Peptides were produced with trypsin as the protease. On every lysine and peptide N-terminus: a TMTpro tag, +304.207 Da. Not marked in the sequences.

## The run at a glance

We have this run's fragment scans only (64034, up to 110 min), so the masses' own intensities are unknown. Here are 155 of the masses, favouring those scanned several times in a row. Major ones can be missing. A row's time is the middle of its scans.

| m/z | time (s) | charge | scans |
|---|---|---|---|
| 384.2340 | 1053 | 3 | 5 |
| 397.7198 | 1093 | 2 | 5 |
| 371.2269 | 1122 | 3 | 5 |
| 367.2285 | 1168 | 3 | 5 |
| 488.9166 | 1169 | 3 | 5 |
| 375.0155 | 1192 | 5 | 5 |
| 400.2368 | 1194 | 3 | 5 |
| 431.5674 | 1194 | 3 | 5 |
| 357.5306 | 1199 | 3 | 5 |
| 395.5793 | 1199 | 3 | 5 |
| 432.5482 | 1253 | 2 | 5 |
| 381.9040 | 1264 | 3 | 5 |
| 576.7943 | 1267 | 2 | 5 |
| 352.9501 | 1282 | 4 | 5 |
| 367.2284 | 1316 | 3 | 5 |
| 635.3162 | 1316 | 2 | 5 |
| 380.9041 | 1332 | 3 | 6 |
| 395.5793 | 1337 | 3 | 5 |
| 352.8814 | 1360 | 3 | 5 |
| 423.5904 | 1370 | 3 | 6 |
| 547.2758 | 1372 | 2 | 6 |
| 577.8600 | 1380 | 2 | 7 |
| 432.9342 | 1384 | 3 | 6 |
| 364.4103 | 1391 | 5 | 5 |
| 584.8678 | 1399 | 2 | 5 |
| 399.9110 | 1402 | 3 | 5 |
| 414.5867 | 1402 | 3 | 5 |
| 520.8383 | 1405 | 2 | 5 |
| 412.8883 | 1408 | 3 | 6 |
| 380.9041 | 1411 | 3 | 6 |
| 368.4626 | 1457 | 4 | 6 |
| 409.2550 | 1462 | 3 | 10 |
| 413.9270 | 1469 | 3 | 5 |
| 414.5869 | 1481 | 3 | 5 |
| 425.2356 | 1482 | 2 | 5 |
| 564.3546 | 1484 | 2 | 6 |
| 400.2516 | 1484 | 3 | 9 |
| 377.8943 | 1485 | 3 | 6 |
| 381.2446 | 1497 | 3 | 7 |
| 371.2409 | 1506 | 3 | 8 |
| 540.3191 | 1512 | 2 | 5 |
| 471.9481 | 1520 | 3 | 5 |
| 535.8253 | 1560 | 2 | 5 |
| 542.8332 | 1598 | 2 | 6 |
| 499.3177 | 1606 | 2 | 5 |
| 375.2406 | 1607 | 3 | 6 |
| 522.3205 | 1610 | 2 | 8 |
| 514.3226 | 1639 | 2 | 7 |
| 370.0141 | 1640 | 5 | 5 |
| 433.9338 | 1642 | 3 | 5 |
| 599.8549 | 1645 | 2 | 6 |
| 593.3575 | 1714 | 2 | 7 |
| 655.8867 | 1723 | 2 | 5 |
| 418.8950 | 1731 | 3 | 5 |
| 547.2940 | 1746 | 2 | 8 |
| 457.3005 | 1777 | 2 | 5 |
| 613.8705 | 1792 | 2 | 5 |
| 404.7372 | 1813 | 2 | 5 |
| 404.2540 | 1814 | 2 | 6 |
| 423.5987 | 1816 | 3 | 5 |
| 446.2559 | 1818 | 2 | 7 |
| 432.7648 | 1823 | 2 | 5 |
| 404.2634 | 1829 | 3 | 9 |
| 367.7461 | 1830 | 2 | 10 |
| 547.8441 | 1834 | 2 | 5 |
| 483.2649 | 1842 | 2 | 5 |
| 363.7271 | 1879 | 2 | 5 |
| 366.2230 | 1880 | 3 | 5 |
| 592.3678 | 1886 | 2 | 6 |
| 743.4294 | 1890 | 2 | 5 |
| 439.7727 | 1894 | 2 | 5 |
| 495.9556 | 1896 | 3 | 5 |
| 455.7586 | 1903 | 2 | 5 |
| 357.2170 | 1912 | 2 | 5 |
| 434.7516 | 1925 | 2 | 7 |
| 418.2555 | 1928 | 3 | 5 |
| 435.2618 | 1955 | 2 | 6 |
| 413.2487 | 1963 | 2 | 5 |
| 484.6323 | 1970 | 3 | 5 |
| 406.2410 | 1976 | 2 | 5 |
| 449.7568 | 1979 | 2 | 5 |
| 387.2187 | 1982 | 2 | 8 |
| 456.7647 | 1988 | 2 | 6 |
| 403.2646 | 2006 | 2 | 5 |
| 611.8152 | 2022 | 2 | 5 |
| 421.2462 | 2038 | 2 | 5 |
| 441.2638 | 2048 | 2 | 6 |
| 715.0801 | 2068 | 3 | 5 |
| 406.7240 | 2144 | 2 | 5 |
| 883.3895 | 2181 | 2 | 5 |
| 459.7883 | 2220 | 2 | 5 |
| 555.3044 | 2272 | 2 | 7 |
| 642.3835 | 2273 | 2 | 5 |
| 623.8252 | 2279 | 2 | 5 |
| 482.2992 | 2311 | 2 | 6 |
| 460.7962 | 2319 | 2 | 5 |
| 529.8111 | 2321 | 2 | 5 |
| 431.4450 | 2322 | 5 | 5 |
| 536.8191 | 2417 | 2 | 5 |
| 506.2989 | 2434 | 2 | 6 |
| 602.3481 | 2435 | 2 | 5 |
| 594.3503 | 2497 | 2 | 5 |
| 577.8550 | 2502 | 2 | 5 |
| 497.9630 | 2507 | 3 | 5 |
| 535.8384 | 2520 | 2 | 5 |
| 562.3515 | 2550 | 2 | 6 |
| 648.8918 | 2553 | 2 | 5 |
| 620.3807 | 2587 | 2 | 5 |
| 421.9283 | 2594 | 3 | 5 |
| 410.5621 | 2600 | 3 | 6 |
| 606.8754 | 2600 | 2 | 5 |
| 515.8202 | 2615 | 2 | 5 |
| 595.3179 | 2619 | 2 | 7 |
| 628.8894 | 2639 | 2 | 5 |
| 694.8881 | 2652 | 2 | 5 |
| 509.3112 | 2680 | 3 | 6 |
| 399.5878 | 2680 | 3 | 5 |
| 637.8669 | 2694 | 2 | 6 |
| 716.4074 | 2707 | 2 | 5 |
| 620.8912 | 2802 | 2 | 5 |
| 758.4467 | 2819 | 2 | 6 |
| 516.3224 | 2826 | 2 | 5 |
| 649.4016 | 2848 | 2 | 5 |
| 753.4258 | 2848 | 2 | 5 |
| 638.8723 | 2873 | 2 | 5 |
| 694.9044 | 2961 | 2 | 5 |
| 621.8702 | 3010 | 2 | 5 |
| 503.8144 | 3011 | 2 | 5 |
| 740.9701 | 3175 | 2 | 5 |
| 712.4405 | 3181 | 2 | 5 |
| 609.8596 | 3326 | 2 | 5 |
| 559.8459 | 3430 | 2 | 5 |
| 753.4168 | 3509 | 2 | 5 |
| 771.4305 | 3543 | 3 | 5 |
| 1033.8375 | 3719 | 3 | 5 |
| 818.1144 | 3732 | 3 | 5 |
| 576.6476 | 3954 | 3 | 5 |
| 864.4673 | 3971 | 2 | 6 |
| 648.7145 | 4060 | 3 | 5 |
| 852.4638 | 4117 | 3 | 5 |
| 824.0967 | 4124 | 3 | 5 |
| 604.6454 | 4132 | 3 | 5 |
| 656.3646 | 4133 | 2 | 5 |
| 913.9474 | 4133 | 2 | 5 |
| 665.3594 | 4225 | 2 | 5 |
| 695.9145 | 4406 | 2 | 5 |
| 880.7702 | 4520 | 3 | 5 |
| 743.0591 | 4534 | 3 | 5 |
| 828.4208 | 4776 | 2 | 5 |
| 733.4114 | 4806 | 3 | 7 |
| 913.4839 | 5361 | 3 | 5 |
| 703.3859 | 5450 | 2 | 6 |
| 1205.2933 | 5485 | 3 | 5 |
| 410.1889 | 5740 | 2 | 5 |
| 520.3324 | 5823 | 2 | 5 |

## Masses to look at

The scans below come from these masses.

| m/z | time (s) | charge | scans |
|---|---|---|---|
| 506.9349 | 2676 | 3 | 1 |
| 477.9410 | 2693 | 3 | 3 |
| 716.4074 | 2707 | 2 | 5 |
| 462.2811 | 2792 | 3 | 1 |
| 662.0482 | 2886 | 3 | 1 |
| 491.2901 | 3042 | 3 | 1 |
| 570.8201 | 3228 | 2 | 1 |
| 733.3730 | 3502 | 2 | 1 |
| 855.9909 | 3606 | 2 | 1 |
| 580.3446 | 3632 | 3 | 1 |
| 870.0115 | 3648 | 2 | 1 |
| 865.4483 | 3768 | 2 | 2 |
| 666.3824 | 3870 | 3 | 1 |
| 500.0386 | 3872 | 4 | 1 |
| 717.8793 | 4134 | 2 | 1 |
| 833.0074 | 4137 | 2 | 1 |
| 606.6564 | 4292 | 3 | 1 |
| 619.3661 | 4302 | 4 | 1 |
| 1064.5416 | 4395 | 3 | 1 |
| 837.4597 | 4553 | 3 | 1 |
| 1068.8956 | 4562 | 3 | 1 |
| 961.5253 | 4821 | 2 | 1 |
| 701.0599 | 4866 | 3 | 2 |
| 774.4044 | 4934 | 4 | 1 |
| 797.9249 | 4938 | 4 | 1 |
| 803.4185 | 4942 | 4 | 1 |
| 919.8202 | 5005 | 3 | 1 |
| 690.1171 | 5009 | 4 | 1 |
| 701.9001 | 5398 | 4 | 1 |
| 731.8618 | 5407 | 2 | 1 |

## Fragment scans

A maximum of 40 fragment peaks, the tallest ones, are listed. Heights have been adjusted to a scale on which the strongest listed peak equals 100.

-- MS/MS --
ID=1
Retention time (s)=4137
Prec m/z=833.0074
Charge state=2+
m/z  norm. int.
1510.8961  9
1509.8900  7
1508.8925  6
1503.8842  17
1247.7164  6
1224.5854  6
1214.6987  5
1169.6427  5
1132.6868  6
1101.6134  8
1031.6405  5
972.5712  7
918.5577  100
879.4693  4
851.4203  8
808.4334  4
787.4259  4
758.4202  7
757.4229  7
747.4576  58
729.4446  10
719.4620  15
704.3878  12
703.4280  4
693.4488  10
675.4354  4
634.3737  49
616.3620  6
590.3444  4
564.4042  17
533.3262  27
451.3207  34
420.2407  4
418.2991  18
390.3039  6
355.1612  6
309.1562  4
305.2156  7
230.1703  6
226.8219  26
Peptide: IDTIPQEIK
Confidence: 0.99
Not ruled out: none in contention
Marked peaks:
918.5577 → y5
747.4576 → b4
634.3737 → b3
451.3207 → y1
533.3262 → b2
418.2991 → b1
564.4042 → y2
719.4620 → a4
693.4488 → y3
729.4446 → b4-H2O
1101.6134 → b7
305.2156 → whole tag
972.5712 → b6
390.3039 → a1
355.1612 → int(PQE)
616.3620 → b3-H2O
1247.7164 → y8
1132.6868 → y7
1031.6405 → y6
1214.6987 → b8
675.4354 → y3-H2O

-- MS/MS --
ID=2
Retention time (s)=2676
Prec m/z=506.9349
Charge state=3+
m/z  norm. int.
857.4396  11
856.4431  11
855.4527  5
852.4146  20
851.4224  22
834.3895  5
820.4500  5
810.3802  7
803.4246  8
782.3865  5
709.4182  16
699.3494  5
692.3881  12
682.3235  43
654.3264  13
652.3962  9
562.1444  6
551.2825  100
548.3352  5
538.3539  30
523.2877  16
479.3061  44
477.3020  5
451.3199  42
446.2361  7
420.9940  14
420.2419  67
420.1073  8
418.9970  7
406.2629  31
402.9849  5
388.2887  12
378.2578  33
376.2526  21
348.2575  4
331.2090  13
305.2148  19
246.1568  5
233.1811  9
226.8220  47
Peptide: DMMQGNSK
Confidence: 0.99
Not ruled out: none in contention
Marked peaks:
551.2825 → b2
420.2419 → b1
682.3235 → b3
451.3199 → y1
538.3539 → y2
305.2148 → whole tag
709.4182 → y4
523.2877 → a2
654.3264 → a3
692.3881 → y4-NH3
652.3962 → y3
810.3802 → b4
782.3865 → a4
820.4500 → y5-NH3

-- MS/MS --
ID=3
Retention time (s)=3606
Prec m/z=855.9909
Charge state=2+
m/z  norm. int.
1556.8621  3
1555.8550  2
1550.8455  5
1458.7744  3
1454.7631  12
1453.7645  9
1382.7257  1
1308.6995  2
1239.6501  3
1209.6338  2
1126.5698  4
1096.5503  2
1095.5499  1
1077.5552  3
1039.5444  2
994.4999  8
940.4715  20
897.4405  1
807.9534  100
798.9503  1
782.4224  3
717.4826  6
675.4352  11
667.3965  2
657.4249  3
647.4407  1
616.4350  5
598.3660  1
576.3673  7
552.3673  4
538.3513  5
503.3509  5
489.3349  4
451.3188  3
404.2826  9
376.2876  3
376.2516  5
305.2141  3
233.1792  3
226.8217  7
Peptide: VVLTPN[+0.9840]DDTK
Confidence: 0.98
Not ruled out: none in contention
Marked peaks:
404.2826 → b1
994.4999 → y6
717.4826 → b4
503.3509 → b2
616.4350 → b3
552.3673 → y2
376.2876 → a1
305.2141 → whole tag
451.3188 → y1
782.4224 → y4
667.3965 → y3
897.4405 → y5
1095.5499 → y7

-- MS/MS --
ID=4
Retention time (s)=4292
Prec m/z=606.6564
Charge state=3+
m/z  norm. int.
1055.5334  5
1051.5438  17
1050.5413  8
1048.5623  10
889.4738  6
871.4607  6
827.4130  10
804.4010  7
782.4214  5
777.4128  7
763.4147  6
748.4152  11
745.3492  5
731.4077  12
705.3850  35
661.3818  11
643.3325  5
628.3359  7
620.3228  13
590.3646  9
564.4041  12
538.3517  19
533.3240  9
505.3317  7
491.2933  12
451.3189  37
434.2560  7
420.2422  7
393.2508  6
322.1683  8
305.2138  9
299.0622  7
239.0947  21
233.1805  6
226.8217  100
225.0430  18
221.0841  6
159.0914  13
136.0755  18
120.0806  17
Peptide: WVDPSFDESK
Confidence: 0.95
Not ruled out: none in contention
Marked peaks:
451.3189 → y1
705.3850 → b3
538.3517 → y2
120.0806 → Imm-F
159.0914 → Imm-W
491.2933 → b1
305.2138 → whole tag
590.3646 → b2
889.4738 → b5
871.4607 → b5-H2O
782.4214 → y4

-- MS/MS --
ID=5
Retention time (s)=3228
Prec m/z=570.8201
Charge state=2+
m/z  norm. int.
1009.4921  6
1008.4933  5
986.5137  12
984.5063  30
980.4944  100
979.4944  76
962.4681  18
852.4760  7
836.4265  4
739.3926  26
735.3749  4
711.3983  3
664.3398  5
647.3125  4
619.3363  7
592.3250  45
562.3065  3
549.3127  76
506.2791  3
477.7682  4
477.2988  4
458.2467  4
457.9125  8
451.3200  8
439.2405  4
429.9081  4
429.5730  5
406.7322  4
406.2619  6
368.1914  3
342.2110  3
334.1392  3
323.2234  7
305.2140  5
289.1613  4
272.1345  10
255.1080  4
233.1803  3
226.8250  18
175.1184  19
Peptide: TADFLNR
Confidence: 0.99
Not ruled out: none in contention
Marked peaks:
549.3127 → y4
592.3250 → b3
739.3926 → b4
175.1184 → y1
272.1345 → y2-NH3
852.4760 → b5
406.2619 → b1
664.3398 → y5
305.2140 → whole tag
477.2988 → b2
289.1613 → y2
647.3125 → y5-NH3
735.3749 → y6
711.3983 → a4
368.1914 → y6²⁺
562.3065 → p-NH3²⁺
334.1392 → int(ADF)

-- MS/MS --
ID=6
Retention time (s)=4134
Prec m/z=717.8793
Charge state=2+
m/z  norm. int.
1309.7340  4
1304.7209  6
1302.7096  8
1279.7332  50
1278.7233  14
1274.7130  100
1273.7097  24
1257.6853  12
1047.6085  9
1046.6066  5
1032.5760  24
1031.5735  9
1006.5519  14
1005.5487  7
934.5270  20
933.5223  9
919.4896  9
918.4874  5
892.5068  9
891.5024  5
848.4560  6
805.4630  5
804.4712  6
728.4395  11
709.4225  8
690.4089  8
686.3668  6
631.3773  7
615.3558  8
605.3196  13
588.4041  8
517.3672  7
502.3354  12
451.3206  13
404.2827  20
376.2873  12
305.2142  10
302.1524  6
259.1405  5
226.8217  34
Peptide: no confident match
Some peaks fit a peptide that may have been co-isolated: VLASEEILTR (2+), giving y4 502.3354, b2 517.3672, b3 588.4041, y5 631.3773, y8 918.4874, b6 933.5223, y9 1031.5735, b7 1046.6066

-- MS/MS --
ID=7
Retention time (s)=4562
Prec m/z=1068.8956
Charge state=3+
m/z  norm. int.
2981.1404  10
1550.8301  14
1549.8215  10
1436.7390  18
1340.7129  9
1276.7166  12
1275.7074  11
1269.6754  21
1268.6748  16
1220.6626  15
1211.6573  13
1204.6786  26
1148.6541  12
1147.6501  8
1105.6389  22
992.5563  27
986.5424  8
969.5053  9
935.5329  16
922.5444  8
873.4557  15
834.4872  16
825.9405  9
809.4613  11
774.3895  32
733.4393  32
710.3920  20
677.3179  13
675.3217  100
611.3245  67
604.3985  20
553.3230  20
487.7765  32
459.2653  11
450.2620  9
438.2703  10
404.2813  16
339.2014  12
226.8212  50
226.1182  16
Peptide: VTVETTGIDSEITSQAGPQLVVPAM[+15.9949]NAR
Confidence: 0.99
Not ruled out: none in contention
Marked peaks:
675.3217 → y6
611.3245 → y6-CH4SO
733.4393 → b4
774.3895 → y7
992.5563 → b7
1204.6786 → y12-CH4SO
1105.6389 → b8
1269.6754 → y12+i
604.3985 → b3
710.3920 → y7-CH4SO
1436.7390 → b11
935.5329 → b6
226.1182 → int(PQ)
1268.6748 → y12
834.4872 → b5
404.2813 → b1
873.4557 → y8
1220.6626 → b9
1550.8301 → b12+i
1211.6573 → y11
339.2014 → int(PQL)
1276.7166 → y13-CH4SO+i
1275.7074 → y13-CH4SO
809.4613 → y8-CH4SO
1549.8215 → b12
438.2703 → int(PQLV)
1147.6501 → y11-CH4SO
922.5444 → y9-CH4SO
986.5424 → y9

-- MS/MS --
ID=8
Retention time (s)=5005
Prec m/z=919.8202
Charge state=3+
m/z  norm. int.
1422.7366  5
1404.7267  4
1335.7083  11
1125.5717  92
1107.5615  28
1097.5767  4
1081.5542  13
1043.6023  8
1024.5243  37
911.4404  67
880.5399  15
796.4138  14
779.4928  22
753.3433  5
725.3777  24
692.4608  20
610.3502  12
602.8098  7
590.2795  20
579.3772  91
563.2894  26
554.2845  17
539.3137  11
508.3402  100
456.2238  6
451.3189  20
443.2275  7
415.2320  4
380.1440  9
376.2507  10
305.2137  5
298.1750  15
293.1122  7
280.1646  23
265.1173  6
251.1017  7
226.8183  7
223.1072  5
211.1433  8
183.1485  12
Peptide: AYADADLTPISYEYTSLAGK
Confidence: 0.99
Not ruled out: none in contention
Marked peaks:
508.3402 → y2
1125.5717 → b8
579.3772 → y3
911.4404 → b6
1024.5243 → b7
1107.5615 → b8-H2O
725.3777 → b4
280.1646 → int(PIS-H2O)
779.4928 → y5
590.2795 → int(PISYE)
692.4608 → y4
451.3189 → y1
298.1750 → int(PIS)
880.5399 → y6
796.4138 → b5
183.1485 → int(PI-CO)
610.3502 → b3
1335.7083 → b10
539.3137 → b2
376.2507 → b1
380.1440 → int(SYE)
211.1433 → int(PI)
1043.6023 → y7
251.1017 → int(SY)
293.1122 → int(YE)
265.1173 → int(YT)
1422.7366 → b11
753.3433 → int(PISYEY)
223.1072 → int(SY-CO)
305.2137 → whole tag
1404.7267 → b11-H2O
1097.5767 → a8

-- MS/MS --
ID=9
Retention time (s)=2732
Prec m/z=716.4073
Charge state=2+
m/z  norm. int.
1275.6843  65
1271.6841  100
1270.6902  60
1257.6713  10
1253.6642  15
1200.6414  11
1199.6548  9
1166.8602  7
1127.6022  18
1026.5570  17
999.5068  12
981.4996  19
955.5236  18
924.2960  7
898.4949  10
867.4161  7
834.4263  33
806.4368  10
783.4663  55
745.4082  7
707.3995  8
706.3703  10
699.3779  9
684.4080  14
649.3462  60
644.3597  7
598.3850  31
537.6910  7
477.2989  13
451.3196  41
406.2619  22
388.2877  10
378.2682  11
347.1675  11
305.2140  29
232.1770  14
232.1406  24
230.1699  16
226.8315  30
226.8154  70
Peptide: TAGN[+0.9840]GQFK
Confidence: 0.99
Not ruled out: none in contention
Marked peaks:
649.3462 → b4
783.4663 → y4
451.3196 → y1
834.4263 → b6
598.3850 → y2
305.2140 → whole tag
406.2619 → b1
981.4996 → b7
955.5236 → y6
1026.5570 → y7
477.2989 → b2
378.2682 → a1
898.4949 → y5
706.3703 → b5
806.4368 → a6
707.3995 → p-H2O²⁺

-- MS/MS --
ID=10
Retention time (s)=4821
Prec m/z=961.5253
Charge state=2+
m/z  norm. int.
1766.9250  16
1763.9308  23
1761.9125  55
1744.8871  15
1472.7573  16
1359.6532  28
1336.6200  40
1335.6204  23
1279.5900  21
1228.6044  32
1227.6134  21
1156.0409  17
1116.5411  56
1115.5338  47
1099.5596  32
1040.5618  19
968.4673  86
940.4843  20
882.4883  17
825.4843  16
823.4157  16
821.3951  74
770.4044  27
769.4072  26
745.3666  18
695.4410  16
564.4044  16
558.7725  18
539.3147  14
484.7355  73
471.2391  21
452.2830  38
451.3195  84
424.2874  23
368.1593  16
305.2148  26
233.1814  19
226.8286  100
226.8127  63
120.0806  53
Peptide: FSTELTDEMIK
Confidence: 0.99
Not ruled out: none in contention
Marked peaks:
451.3195 → y1
120.0806 → Imm-F
452.2830 → b1
769.4072 → b4
305.2148 → whole tag
424.2874 → a1
1227.6134 → b8
1040.5618 → y6
882.4883 → b5
695.4410 → y3
564.4044 → y2
539.3147 → b2

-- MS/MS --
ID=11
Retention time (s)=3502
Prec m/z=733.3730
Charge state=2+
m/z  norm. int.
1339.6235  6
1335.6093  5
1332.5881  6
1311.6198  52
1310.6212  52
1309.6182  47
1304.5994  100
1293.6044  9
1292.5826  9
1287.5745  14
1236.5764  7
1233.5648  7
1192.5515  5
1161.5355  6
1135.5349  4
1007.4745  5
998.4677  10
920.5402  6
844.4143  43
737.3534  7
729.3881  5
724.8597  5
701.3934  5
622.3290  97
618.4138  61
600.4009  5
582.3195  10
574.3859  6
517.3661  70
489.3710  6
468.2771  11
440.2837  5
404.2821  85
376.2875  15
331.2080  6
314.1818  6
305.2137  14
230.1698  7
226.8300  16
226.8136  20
Peptide: YNFDYQGVR
Confidence: 0.99
Not ruled out: none in contention
Marked peaks:
622.3290 → y5
844.4143 → b4
305.2137 → whole tag
468.2771 → b1
582.3195 → b2
998.4677 → y8
737.3534 → y6
331.2080 → y3
314.1818 → y3-NH3
1007.4745 → b5
701.3934 → a3
440.2837 → a1
729.3881 → b3
1192.5515 → b7
724.8597 → p-NH3²⁺
1135.5349 → b6

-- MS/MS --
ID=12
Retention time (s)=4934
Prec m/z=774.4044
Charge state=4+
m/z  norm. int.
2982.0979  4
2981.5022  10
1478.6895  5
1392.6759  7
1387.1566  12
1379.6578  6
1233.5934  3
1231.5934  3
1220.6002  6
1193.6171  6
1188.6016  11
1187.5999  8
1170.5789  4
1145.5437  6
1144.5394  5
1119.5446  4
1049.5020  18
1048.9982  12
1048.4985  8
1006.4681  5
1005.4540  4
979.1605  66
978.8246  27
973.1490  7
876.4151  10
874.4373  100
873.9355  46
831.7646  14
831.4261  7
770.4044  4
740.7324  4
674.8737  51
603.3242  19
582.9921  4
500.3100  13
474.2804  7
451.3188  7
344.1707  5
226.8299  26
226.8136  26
Peptide: FKDYADLREETIESADEIWR
Confidence: 0.90
Not ruled out: none in contention
Marked peaks:
874.4373 → b17³⁺
674.8737 → b6²⁺
873.9355 → y14²⁺
603.3242 → y4
1049.5020 → y17²⁺+2i
831.7646 → b16³⁺+i
500.3100 → b3²⁺
1048.9982 → y17²⁺+i
876.4151 → y7
1048.4985 → y17²⁺
474.2804 → y3
831.4261 → b16³⁺
344.1707 → y2-NH3
1005.4540 → y8
582.9921 → b9³⁺

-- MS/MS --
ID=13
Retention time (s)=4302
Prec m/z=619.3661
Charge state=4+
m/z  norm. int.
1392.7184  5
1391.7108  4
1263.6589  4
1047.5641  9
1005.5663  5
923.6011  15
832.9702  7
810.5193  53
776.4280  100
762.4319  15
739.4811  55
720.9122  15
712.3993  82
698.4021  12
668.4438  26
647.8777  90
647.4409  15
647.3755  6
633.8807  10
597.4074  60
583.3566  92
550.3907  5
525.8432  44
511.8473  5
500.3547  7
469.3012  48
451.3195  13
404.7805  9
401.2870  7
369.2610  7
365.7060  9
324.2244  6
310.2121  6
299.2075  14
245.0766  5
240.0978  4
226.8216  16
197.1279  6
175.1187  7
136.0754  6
Peptide: KAEIDEEQLAAAPVIIR
Confidence: 0.99
Not ruled out: none in contention
Marked peaks:
776.4280 → b8²⁺
583.3566 → b5²⁺
647.8777 → b6²⁺
712.3993 → b7²⁺
597.4074 → y5
739.4811 → y7
810.5193 → y8
469.3012 → b3²⁺
525.8432 → b4²⁺
668.4438 → y6
923.6011 → y9
299.2075 → y5²⁺
404.7805 → b2²⁺
175.1187 → y1
369.2610 → b1²⁺
401.2870 → y3
832.9702 → b9²⁺
500.3547 → y4
310.2121 → int(PVI)
197.1279 → int(PV)
245.0766 → int(DE)

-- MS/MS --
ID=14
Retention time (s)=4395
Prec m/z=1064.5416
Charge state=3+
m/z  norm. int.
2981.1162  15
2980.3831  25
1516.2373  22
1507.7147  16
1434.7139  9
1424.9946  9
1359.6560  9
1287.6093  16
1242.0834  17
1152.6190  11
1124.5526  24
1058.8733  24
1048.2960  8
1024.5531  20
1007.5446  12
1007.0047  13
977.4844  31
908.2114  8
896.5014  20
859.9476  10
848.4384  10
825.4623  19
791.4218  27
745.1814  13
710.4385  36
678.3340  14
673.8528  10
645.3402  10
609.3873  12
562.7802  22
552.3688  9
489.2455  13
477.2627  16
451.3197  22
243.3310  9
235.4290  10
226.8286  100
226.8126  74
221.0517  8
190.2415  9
Peptide: GDNSIGEFYSVALTSGHQQADTGTK
Confidence: 0.99
Not ruled out: none in contention
Marked peaks:
710.4385 → y4
977.4844 → b7
791.4218 → b5
1124.5526 → b8
1058.8733 → p-NH3³⁺
451.3197 → y1
896.5014 → y6
1024.5531 → y7
825.4623 → y5
1287.6093 → b9
477.2627 → b2
678.3340 → b4
609.3873 → y3
1152.6190 → y8
859.9476 → y14²⁺
645.3402 → y9²⁺
673.8528 → y10²⁺
848.4384 → b6
552.3688 → y2

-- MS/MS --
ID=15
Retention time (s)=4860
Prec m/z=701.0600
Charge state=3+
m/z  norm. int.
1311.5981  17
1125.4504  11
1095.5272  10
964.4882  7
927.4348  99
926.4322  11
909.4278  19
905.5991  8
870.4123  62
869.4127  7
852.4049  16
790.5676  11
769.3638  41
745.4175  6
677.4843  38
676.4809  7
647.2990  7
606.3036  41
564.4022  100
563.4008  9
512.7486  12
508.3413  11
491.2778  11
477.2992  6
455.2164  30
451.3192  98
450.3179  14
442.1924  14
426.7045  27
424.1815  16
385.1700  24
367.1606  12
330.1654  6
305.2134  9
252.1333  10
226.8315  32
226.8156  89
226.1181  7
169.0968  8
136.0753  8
Peptide: ADDYTGPATDLLLK
Confidence: 0.99
Not ruled out: none in contention
Marked peaks:
564.4022 → y2
927.4348 → b6
451.3192 → y1
870.4123 → b5
769.3638 → b4
606.3036 → b3
677.4843 → y3
385.1700 → int(PATD)
909.4278 → b6-H2O
1311.5981 → b10
852.4049 → b5-H2O
790.5676 → y4
491.2778 → b2
1095.5272 → b8
305.2134 → whole tag
905.5991 → y5
169.0968 → int(PA)
136.0753 → Imm-Y
226.1181 → int(GPA)
330.1654 → int(TDL)

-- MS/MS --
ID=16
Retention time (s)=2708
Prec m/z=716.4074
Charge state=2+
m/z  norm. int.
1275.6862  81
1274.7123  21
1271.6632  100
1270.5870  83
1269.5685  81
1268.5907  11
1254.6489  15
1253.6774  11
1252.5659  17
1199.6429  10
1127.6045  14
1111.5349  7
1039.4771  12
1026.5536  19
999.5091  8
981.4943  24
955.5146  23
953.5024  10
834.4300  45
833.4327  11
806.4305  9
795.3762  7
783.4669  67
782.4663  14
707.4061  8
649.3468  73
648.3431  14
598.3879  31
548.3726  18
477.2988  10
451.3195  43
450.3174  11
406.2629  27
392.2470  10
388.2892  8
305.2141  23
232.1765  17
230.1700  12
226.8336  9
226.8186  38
The same precursor as scan 9 and at about the same time. Recurring here: that scan's b4, b6, b7, y1, y2, y4, y6 and y7.
Peptide: TAGN[+0.9840]GQFK
Confidence: 0.98
Not ruled out: none in contention
Marked peaks:
649.3468 → b4
783.4669 → y4
834.4300 → b6
451.3195 → y1
598.3879 → y2
406.2629 → b1
981.4943 → b7
955.5146 → y6
305.2141 → whole tag
1026.5536 → y7
953.5024 → a7
477.2988 → b2
806.4305 → a6
707.4061 → p-H2O²⁺

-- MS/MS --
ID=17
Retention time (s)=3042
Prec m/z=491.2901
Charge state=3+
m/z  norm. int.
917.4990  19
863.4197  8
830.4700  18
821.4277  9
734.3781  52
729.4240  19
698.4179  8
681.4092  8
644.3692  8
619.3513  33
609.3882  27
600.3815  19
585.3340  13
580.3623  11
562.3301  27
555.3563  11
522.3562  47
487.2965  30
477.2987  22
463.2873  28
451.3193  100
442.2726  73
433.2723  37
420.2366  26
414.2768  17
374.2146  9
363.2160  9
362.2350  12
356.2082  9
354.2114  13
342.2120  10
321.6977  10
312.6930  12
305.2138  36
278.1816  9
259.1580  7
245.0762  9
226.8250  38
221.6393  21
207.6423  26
Peptide: HLSTEIIQAR
Confidence: 0.99
Not ruled out: none in contention
Marked peaks:
442.2726 → b1
305.2138 → whole tag
487.2965 → y4
221.6393 → b1²⁺
600.3815 → y5
729.4240 → y6
917.4990 → y8
830.4700 → y7
414.2768 → a1
312.6930 → b3-H2O²⁺
555.3563 → b2
321.6977 → b3²⁺
363.2160 → b4-H2O²⁺
278.1816 → b2²⁺
356.2082 → y6-H2O²⁺
374.2146 → y3

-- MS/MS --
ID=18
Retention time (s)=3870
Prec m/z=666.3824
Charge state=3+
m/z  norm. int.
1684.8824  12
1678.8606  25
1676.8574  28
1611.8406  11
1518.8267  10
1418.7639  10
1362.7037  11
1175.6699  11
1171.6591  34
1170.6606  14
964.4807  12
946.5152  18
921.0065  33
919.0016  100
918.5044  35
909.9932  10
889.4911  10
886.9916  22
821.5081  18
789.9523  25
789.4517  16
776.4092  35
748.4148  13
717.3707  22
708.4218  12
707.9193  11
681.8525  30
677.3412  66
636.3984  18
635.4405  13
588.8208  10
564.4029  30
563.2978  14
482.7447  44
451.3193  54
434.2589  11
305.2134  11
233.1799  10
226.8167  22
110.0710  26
Peptide: MQREDVLGEALK
Confidence: 0.90
Not ruled out: none in contention
Marked peaks:
451.3193 → y1
482.7447 → b5²⁺
564.4029 → y2
681.8525 → b9²⁺
717.3707 → b10²⁺
821.5081 → y5
635.4405 → y3
964.4807 → b5
1362.7037 → b9
305.2134 → whole tag
588.8208 → b7²⁺
Likely co-fragmented peptide: EENVIGHYITDRDHIIK (4+), giving b2 563.2978, b3 677.3412, b4 776.4092, b5 889.4911, b6 946.5152

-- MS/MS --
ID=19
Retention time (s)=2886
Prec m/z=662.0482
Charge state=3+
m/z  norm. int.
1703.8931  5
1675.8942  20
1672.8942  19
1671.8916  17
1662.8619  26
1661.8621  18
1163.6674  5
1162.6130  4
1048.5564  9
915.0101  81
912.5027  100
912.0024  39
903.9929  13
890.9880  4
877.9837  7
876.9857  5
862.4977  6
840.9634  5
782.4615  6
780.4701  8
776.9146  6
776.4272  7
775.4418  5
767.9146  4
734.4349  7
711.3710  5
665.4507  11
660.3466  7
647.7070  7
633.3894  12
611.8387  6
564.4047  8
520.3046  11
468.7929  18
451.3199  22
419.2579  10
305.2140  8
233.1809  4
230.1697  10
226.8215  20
Peptide: NTLTQADRDTIK
Confidence: 0.99
Not ruled out: none in contention
Marked peaks:
451.3199 → y1
468.7929 → y5²⁺
633.3894 → b3
520.3046 → b2
665.4507 → y3
419.2579 → b1
1048.5564 → b7
305.2140 → whole tag
780.4701 → y4
564.4047 → y2
660.3466 → b9²⁺
734.4349 → b4
862.4977 → b5

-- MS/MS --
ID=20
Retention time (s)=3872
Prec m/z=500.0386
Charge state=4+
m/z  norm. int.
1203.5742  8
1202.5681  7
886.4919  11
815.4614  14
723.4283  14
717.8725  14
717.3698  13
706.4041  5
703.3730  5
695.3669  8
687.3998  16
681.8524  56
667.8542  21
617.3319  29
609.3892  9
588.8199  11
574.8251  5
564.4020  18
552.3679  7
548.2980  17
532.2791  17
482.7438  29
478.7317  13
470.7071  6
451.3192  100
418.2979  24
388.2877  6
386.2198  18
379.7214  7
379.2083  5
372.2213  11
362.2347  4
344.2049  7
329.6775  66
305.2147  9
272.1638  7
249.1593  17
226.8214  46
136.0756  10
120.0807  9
Same neutral mass as scan 18, in a different charge state and at about the same time. The peaks in common include that scan's b5²⁺, b7²⁺, b9²⁺, b10²⁺, y1 and y2.
Peptide: MQREDVLGEALK
Confidence: 0.99
Not ruled out: none in contention
Marked peaks:
451.3192 → y1
681.8524 → b9²⁺
617.3319 → b8²⁺
482.7438 → b5²⁺
564.4020 → y2
532.2791 → b6²⁺
717.8725 → b10²⁺+i
717.3698 → b10²⁺
588.8199 → b7²⁺
305.2147 → whole tag

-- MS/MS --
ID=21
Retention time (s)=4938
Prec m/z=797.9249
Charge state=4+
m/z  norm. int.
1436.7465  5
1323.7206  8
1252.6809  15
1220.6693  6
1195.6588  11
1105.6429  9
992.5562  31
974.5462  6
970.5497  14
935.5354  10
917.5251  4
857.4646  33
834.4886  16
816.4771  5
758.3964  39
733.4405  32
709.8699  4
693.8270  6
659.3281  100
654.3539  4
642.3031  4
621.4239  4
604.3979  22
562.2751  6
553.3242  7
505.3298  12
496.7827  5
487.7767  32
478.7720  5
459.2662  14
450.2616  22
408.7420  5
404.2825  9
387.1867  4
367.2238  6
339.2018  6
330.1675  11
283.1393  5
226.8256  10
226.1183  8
Against scan 7, the neutral mass is about 15.99 Da lighter. Recurring here: scan 7's b3, b4, b5, b6, b7, b8, b9 and b11. Shifted by that mass: scan 7's y6 to 659.3281, y7 to 758.3964, y8 to 857.4646, y9 to 970.5497, y11 to 1195.6588.
Peptide: VTVETTGIDSEITSQAGPQLVVPAMNAR
Confidence: 0.99
Not ruled out: none in contention
Marked peaks:
659.3281 → y6
758.3964 → y7
857.4646 → y8
733.4405 → b4
992.5562 → b7
604.3979 → b3
834.4886 → b5
1252.6809 → y12
970.5497 → y9
505.3298 → b2
1195.6588 → y11
330.1675 → y6²⁺
935.5354 → b6
404.2825 → b1
1105.6429 → b8
226.1183 → int(PQ)
1323.7206 → y13
974.5462 → b7-H2O
1220.6693 → b9
562.2751 → y5
339.2018 → int(PQL)
816.4771 → b5-H2O
283.1393 → int(GPQ)
1436.7465 → b11
642.3031 → y6-NH3
917.5251 → b6-H2O
387.1867 → int(TGID)

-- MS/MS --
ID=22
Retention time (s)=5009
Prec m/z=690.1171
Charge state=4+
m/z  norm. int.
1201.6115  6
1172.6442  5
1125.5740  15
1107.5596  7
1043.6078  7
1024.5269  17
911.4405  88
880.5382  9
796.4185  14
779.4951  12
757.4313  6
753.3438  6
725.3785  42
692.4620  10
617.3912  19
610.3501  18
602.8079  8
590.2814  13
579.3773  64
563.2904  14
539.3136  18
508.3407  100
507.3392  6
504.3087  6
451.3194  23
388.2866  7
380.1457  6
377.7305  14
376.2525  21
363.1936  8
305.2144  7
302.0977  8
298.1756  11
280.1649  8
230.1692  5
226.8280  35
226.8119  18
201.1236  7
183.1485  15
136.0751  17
Same neutral mass as scan 8, in a different charge state and at about the same time. Recurring here: scan 8's b8, y1, y2, y3, y4, y5, y6 and y7.
Peptide: AYADADLTPISYEYTSLAGK
Confidence: 0.99
Not ruled out: none in contention
Marked peaks:
508.3407 → y2
911.4405 → b6
579.3773 → y3
725.3785 → b4
451.3194 → y1
376.2525 → b1
539.3136 → b2
610.3501 → b3
136.0751 → Imm-Y
1024.5269 → b7
1125.5740 → b8
796.4185 → b5
590.2814 → int(PISYE)
779.4951 → y5
298.1756 → int(PIS)
692.4620 → y4
880.5382 → y6
280.1649 → int(PIS-H2O)
302.0977 → int(DAD)
1043.6078 → y7
1107.5596 → b8-H2O
305.2144 → whole tag
201.1236 → int(IS)
380.1457 → int(SYE)
753.3438 → int(PISYEY)
1172.6442 → y8

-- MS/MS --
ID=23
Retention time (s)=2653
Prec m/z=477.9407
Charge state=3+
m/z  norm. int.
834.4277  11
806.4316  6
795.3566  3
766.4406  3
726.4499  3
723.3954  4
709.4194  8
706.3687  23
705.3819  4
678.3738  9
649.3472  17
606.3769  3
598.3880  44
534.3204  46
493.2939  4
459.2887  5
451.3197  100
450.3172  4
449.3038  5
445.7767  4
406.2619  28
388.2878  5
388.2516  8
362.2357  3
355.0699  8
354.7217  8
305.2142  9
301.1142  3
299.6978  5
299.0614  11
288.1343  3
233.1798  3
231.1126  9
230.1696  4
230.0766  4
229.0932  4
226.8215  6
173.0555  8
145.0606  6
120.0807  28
The same neutral mass as scan 16, in a different charge state. The peaks in common include that scan's b1, b4, b6, y1 and y2.
Peptide: TAGN[+0.9840]GQFK
Confidence: 0.99
Not ruled out: none in contention
Marked peaks:
451.3197 → y1
534.3204 → b3
598.3880 → y2
406.2619 → b1
120.0807 → Imm-F
706.3687 → b5
649.3472 → b4
834.4277 → b6
678.3738 → a5
305.2142 → whole tag
173.0555 → int(GN[+0.9840])
709.4194 → y3-NH3
806.4316 → a6
145.0606 → int(GN[+0.9840]-CO)
299.6978 → y2²⁺
459.2887 → b2-H2O
449.3038 → a2
230.0766 → int(GN[+0.9840]G)
766.4406 → y4-NH3
726.4499 → y3
301.1142 → int(N[+0.9840]GQ)

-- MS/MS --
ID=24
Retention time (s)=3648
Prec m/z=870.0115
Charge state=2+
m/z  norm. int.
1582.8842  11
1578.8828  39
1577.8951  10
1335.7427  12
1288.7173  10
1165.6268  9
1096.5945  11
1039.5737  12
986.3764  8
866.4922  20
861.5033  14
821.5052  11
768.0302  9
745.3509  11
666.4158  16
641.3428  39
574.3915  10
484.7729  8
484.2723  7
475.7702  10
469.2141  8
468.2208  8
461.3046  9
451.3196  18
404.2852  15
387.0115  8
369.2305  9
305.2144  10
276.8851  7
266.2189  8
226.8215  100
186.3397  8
Peptide: VGLTNEELQK
Confidence: 0.99
Not ruled out: none in contention
Marked peaks:
451.3196 → y1
404.2852 → b1
861.5033 → p-NH3²⁺
1335.7427 → y9
821.5052 → y4
305.2144 → whole tag
574.3915 → b3
475.7702 → y5²⁺
1288.7173 → b9
1165.6268 → y7
461.3046 → b2

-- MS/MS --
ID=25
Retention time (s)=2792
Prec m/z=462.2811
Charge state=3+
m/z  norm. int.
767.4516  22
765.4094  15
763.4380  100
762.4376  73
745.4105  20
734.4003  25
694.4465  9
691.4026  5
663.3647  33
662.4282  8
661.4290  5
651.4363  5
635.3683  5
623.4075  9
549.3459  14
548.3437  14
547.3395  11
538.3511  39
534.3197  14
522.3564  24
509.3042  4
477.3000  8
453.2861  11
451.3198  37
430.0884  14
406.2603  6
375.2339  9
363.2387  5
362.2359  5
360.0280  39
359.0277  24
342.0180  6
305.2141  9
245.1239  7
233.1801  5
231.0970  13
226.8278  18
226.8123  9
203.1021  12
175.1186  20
Peptide: TAGEALSK
Confidence: 0.99
Not ruled out: none in contention
Marked peaks:
538.3511 → y2
451.3198 → y1
663.3647 → b4
734.4003 → b5
534.3197 → b3
305.2141 → whole tag
477.3000 → b2
406.2603 → b1
635.3683 → a4
651.4363 → y3

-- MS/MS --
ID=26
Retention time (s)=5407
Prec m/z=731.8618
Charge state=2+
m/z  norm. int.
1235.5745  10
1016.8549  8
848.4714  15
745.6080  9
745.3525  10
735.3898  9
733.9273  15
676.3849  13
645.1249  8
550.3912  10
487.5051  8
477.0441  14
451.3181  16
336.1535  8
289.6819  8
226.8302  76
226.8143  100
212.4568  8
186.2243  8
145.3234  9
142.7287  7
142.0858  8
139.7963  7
Peptide: unidentified

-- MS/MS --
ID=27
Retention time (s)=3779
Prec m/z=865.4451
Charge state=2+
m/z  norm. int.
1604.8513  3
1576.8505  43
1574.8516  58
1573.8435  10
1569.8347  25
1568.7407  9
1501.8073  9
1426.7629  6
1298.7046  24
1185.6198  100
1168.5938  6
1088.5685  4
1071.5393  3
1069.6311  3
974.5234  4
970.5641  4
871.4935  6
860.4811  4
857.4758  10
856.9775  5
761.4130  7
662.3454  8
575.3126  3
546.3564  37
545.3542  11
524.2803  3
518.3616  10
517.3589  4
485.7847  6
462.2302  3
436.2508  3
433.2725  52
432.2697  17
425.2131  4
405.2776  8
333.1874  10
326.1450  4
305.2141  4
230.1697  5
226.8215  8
Peptide: QFQNAFISEEGR
Confidence: 0.60
Not ruled out: none in contention
Marked peaks:
433.2725 → b1
405.2776 → a1
305.2141 → whole tag
Likely co-fragmented peptide: QIPNNVVSLESAR (2+), giving y3 333.1874, y4 462.2302, b2 546.3564, y5 575.3126, y6 662.3454, y7 761.4130, y8 860.4811, b5 871.4935, b6 970.5641, y9 974.5234, b7 1069.6311, y10 1088.5685, y11 1185.6198, y12 1298.7046

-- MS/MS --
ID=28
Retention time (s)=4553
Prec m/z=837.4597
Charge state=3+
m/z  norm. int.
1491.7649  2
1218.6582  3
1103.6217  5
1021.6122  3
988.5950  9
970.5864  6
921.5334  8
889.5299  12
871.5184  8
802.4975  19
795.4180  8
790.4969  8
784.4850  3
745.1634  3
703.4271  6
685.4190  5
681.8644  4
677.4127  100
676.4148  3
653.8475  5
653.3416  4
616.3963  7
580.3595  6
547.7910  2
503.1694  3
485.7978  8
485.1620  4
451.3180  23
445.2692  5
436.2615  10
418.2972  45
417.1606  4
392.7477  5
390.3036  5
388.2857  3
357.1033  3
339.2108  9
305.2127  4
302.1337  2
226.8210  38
Peptide: IPTSVSVDDSGQVMIPEK
Confidence: 0.99
Not ruled out: none in contention
Marked peaks:
677.4127 → y3
418.2972 → b1
451.3180 → y1
802.4975 → b5
889.5299 → b6
988.5950 → b7
339.2108 → y3²⁺
921.5334 → y5
790.4969 → y4
871.5184 → b6-H2O
616.3963 → b3
970.5864 → b7-H2O
703.4271 → b4
580.3595 → y2
1103.6217 → b8
685.4190 → b4-H2O
390.3036 → a1
305.2127 → whole tag
417.1606 → int(SVDD)
784.4850 → b5-H2O
1218.6582 → b9
302.1337 → int(SVD)

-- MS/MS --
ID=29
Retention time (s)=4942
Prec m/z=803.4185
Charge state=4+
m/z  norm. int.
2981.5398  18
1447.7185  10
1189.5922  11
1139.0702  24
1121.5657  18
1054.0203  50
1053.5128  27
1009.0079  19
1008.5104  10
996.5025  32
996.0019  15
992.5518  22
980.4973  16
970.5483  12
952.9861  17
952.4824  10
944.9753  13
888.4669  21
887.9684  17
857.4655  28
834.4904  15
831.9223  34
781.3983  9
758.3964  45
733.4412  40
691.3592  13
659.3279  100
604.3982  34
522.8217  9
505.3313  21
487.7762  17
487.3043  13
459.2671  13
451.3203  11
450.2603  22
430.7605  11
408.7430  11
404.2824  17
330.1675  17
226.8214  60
Peptide: VTVETTGIDSEITSQAGPQLVVPAMNAR and a sodium ion in place of a proton (+21.982 Da), position not fixed by the fragments
Confidence: 0.40
Not ruled out: none in contention
Marked peaks:
659.3279 → y6
1054.0203 → y20²⁺+i
758.3964 → y7
733.4412 → b4
604.3982 → b3
996.5025 → y19²⁺+i
857.4655 → y8
1053.5128 → y20²⁺
992.5518 → b7
505.3313 → b2
952.9861 → y18²⁺+i
404.2824 → b1
330.1675 → y6²⁺
996.0019 → y19²⁺
834.4904 → b5
970.5483 → y9
952.4824 → y18²⁺

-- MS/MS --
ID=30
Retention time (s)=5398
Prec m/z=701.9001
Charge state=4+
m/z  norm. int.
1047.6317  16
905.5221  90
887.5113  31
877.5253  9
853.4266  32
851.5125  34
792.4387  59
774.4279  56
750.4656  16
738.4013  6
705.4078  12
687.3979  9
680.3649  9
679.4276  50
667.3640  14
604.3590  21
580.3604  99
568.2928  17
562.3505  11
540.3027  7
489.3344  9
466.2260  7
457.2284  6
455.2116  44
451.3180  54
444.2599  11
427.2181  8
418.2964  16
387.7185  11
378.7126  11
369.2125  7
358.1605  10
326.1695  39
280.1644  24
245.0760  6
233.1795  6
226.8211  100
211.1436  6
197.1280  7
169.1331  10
Peptide: IADTSLPLDELVADPVTAVEK
Confidence: 0.99
Not ruled out: none in contention
Marked peaks:
580.3604 → y2
905.5221 → b6
792.4387 → b5
774.4279 → b5-H2O
451.3180 → y1
679.4276 → y3
455.2116 → int(PLDE)
326.1695 → int(PLD)
851.5125 → y5
887.5113 → b6-H2O
604.3590 → b3
568.2928 → int(PLDEL)
418.2964 → b1
750.4656 → y4
1047.6317 → y7
667.3640 → int(PLDELV)
705.4078 → b4
562.3505 → y2-H2O
358.1605 → int(LDE)
169.1331 → int(PV-CO)
489.3344 → b2
877.5253 → a6
687.3979 → b4-H2O
369.2125 → int(PVTA)
197.1280 → int(PV)
245.0760 → int(DE)
211.1436 → int(LP)
457.2284 → int(DELV)

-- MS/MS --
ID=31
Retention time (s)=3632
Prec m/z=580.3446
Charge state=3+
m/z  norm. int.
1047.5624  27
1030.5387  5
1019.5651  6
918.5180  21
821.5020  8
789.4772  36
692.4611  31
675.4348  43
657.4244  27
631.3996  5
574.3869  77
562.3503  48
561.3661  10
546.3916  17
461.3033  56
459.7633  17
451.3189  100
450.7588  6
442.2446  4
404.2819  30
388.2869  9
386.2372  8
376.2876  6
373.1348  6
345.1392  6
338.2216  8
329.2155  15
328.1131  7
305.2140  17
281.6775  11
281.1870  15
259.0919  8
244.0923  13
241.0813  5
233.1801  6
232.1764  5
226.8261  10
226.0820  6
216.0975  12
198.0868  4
The same neutral mass as scan 24, at another charge and at about the same time. The peaks in common include scan 24's b1, b2, b3, y1 and y4.
Peptide: VGLTNEELQK
Confidence: 0.99
Not ruled out: none in contention
Marked peaks:
451.3189 → y1
574.3869 → b3
461.3033 → b2
562.3503 → y2-NH3
675.4348 → b4
789.4772 → b5
692.4611 → y3
404.2819 → b1
1047.5624 → b7
657.4244 → b4-H2O
918.5180 → b6
305.2140 → whole tag
546.3916 → a3
244.0923 → int(NE)
216.0975 → int(TN)
281.6775 → y2-NH3²⁺
561.3661 → y2-H2O
259.0919 → int(EE)
338.2216 → y3-NH3²⁺
821.5020 → y4
345.1392 → int(TNE)
376.2876 → a1
1019.5651 → a7
226.0820 → int(NE-H2O)
373.1348 → int(NEE)
1030.5387 → b7-NH3
241.0813 → int(EE-H2O)
198.0868 → int(TN-H2O)

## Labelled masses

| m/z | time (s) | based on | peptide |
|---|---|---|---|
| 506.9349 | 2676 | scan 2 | DMMQGNSK |
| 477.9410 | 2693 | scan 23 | TAGN[+0.9840]GQFK |
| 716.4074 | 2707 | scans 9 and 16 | TAGN[+0.9840]GQFK |
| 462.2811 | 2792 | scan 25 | TAGEALSK |
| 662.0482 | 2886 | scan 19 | NTLTQADRDTIK |
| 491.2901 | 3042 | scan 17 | HLSTEIIQAR |
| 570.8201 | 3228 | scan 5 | TADFLNR |
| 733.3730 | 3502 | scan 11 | YNFDYQGVR |
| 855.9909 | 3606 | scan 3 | VVLTPN[+0.9840]DDTK |
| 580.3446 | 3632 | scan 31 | VGLTNEELQK |
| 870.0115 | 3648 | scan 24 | VGLTNEELQK |
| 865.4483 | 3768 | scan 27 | QFQNAFISEEGR (uncertain) |
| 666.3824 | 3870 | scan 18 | MQREDVLGEALK |
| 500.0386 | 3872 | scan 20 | MQREDVLGEALK |
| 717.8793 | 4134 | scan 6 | unknown |
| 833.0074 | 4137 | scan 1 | IDTIPQEIK |
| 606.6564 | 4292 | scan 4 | WVDPSFDESK |
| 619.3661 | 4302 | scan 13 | KAEIDEEQLAAAPVIIR |
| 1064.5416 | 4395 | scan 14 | GDNSIGEFYSVALTSGHQQADTGTK |
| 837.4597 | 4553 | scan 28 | IPTSVSVDDSGQVMIPEK |
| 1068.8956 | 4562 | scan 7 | VTVETTGIDSEITSQAGPQLVVPAM[+15.9949]NAR |
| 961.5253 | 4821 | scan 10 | FSTELTDEMIK |
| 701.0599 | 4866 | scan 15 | ADDYTGPATDLLLK |
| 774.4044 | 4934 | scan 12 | FKDYADLREETIESADEIWR |
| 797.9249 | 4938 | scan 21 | VTVETTGIDSEITSQAGPQLVVPAMNAR |
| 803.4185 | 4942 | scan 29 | VTVETTGIDSEITSQAGPQLVVPAMNAR + a sodium ion in place of a proton (+21.982 Da) (site open) (only a guess) |
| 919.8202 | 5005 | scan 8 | AYADADLTPISYEYTSLAGK |
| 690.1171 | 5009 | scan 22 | AYADADLTPISYEYTSLAGK |
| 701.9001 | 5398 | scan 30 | IADTSLPLDELVADPVTAVEK |
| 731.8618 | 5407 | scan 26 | unknown |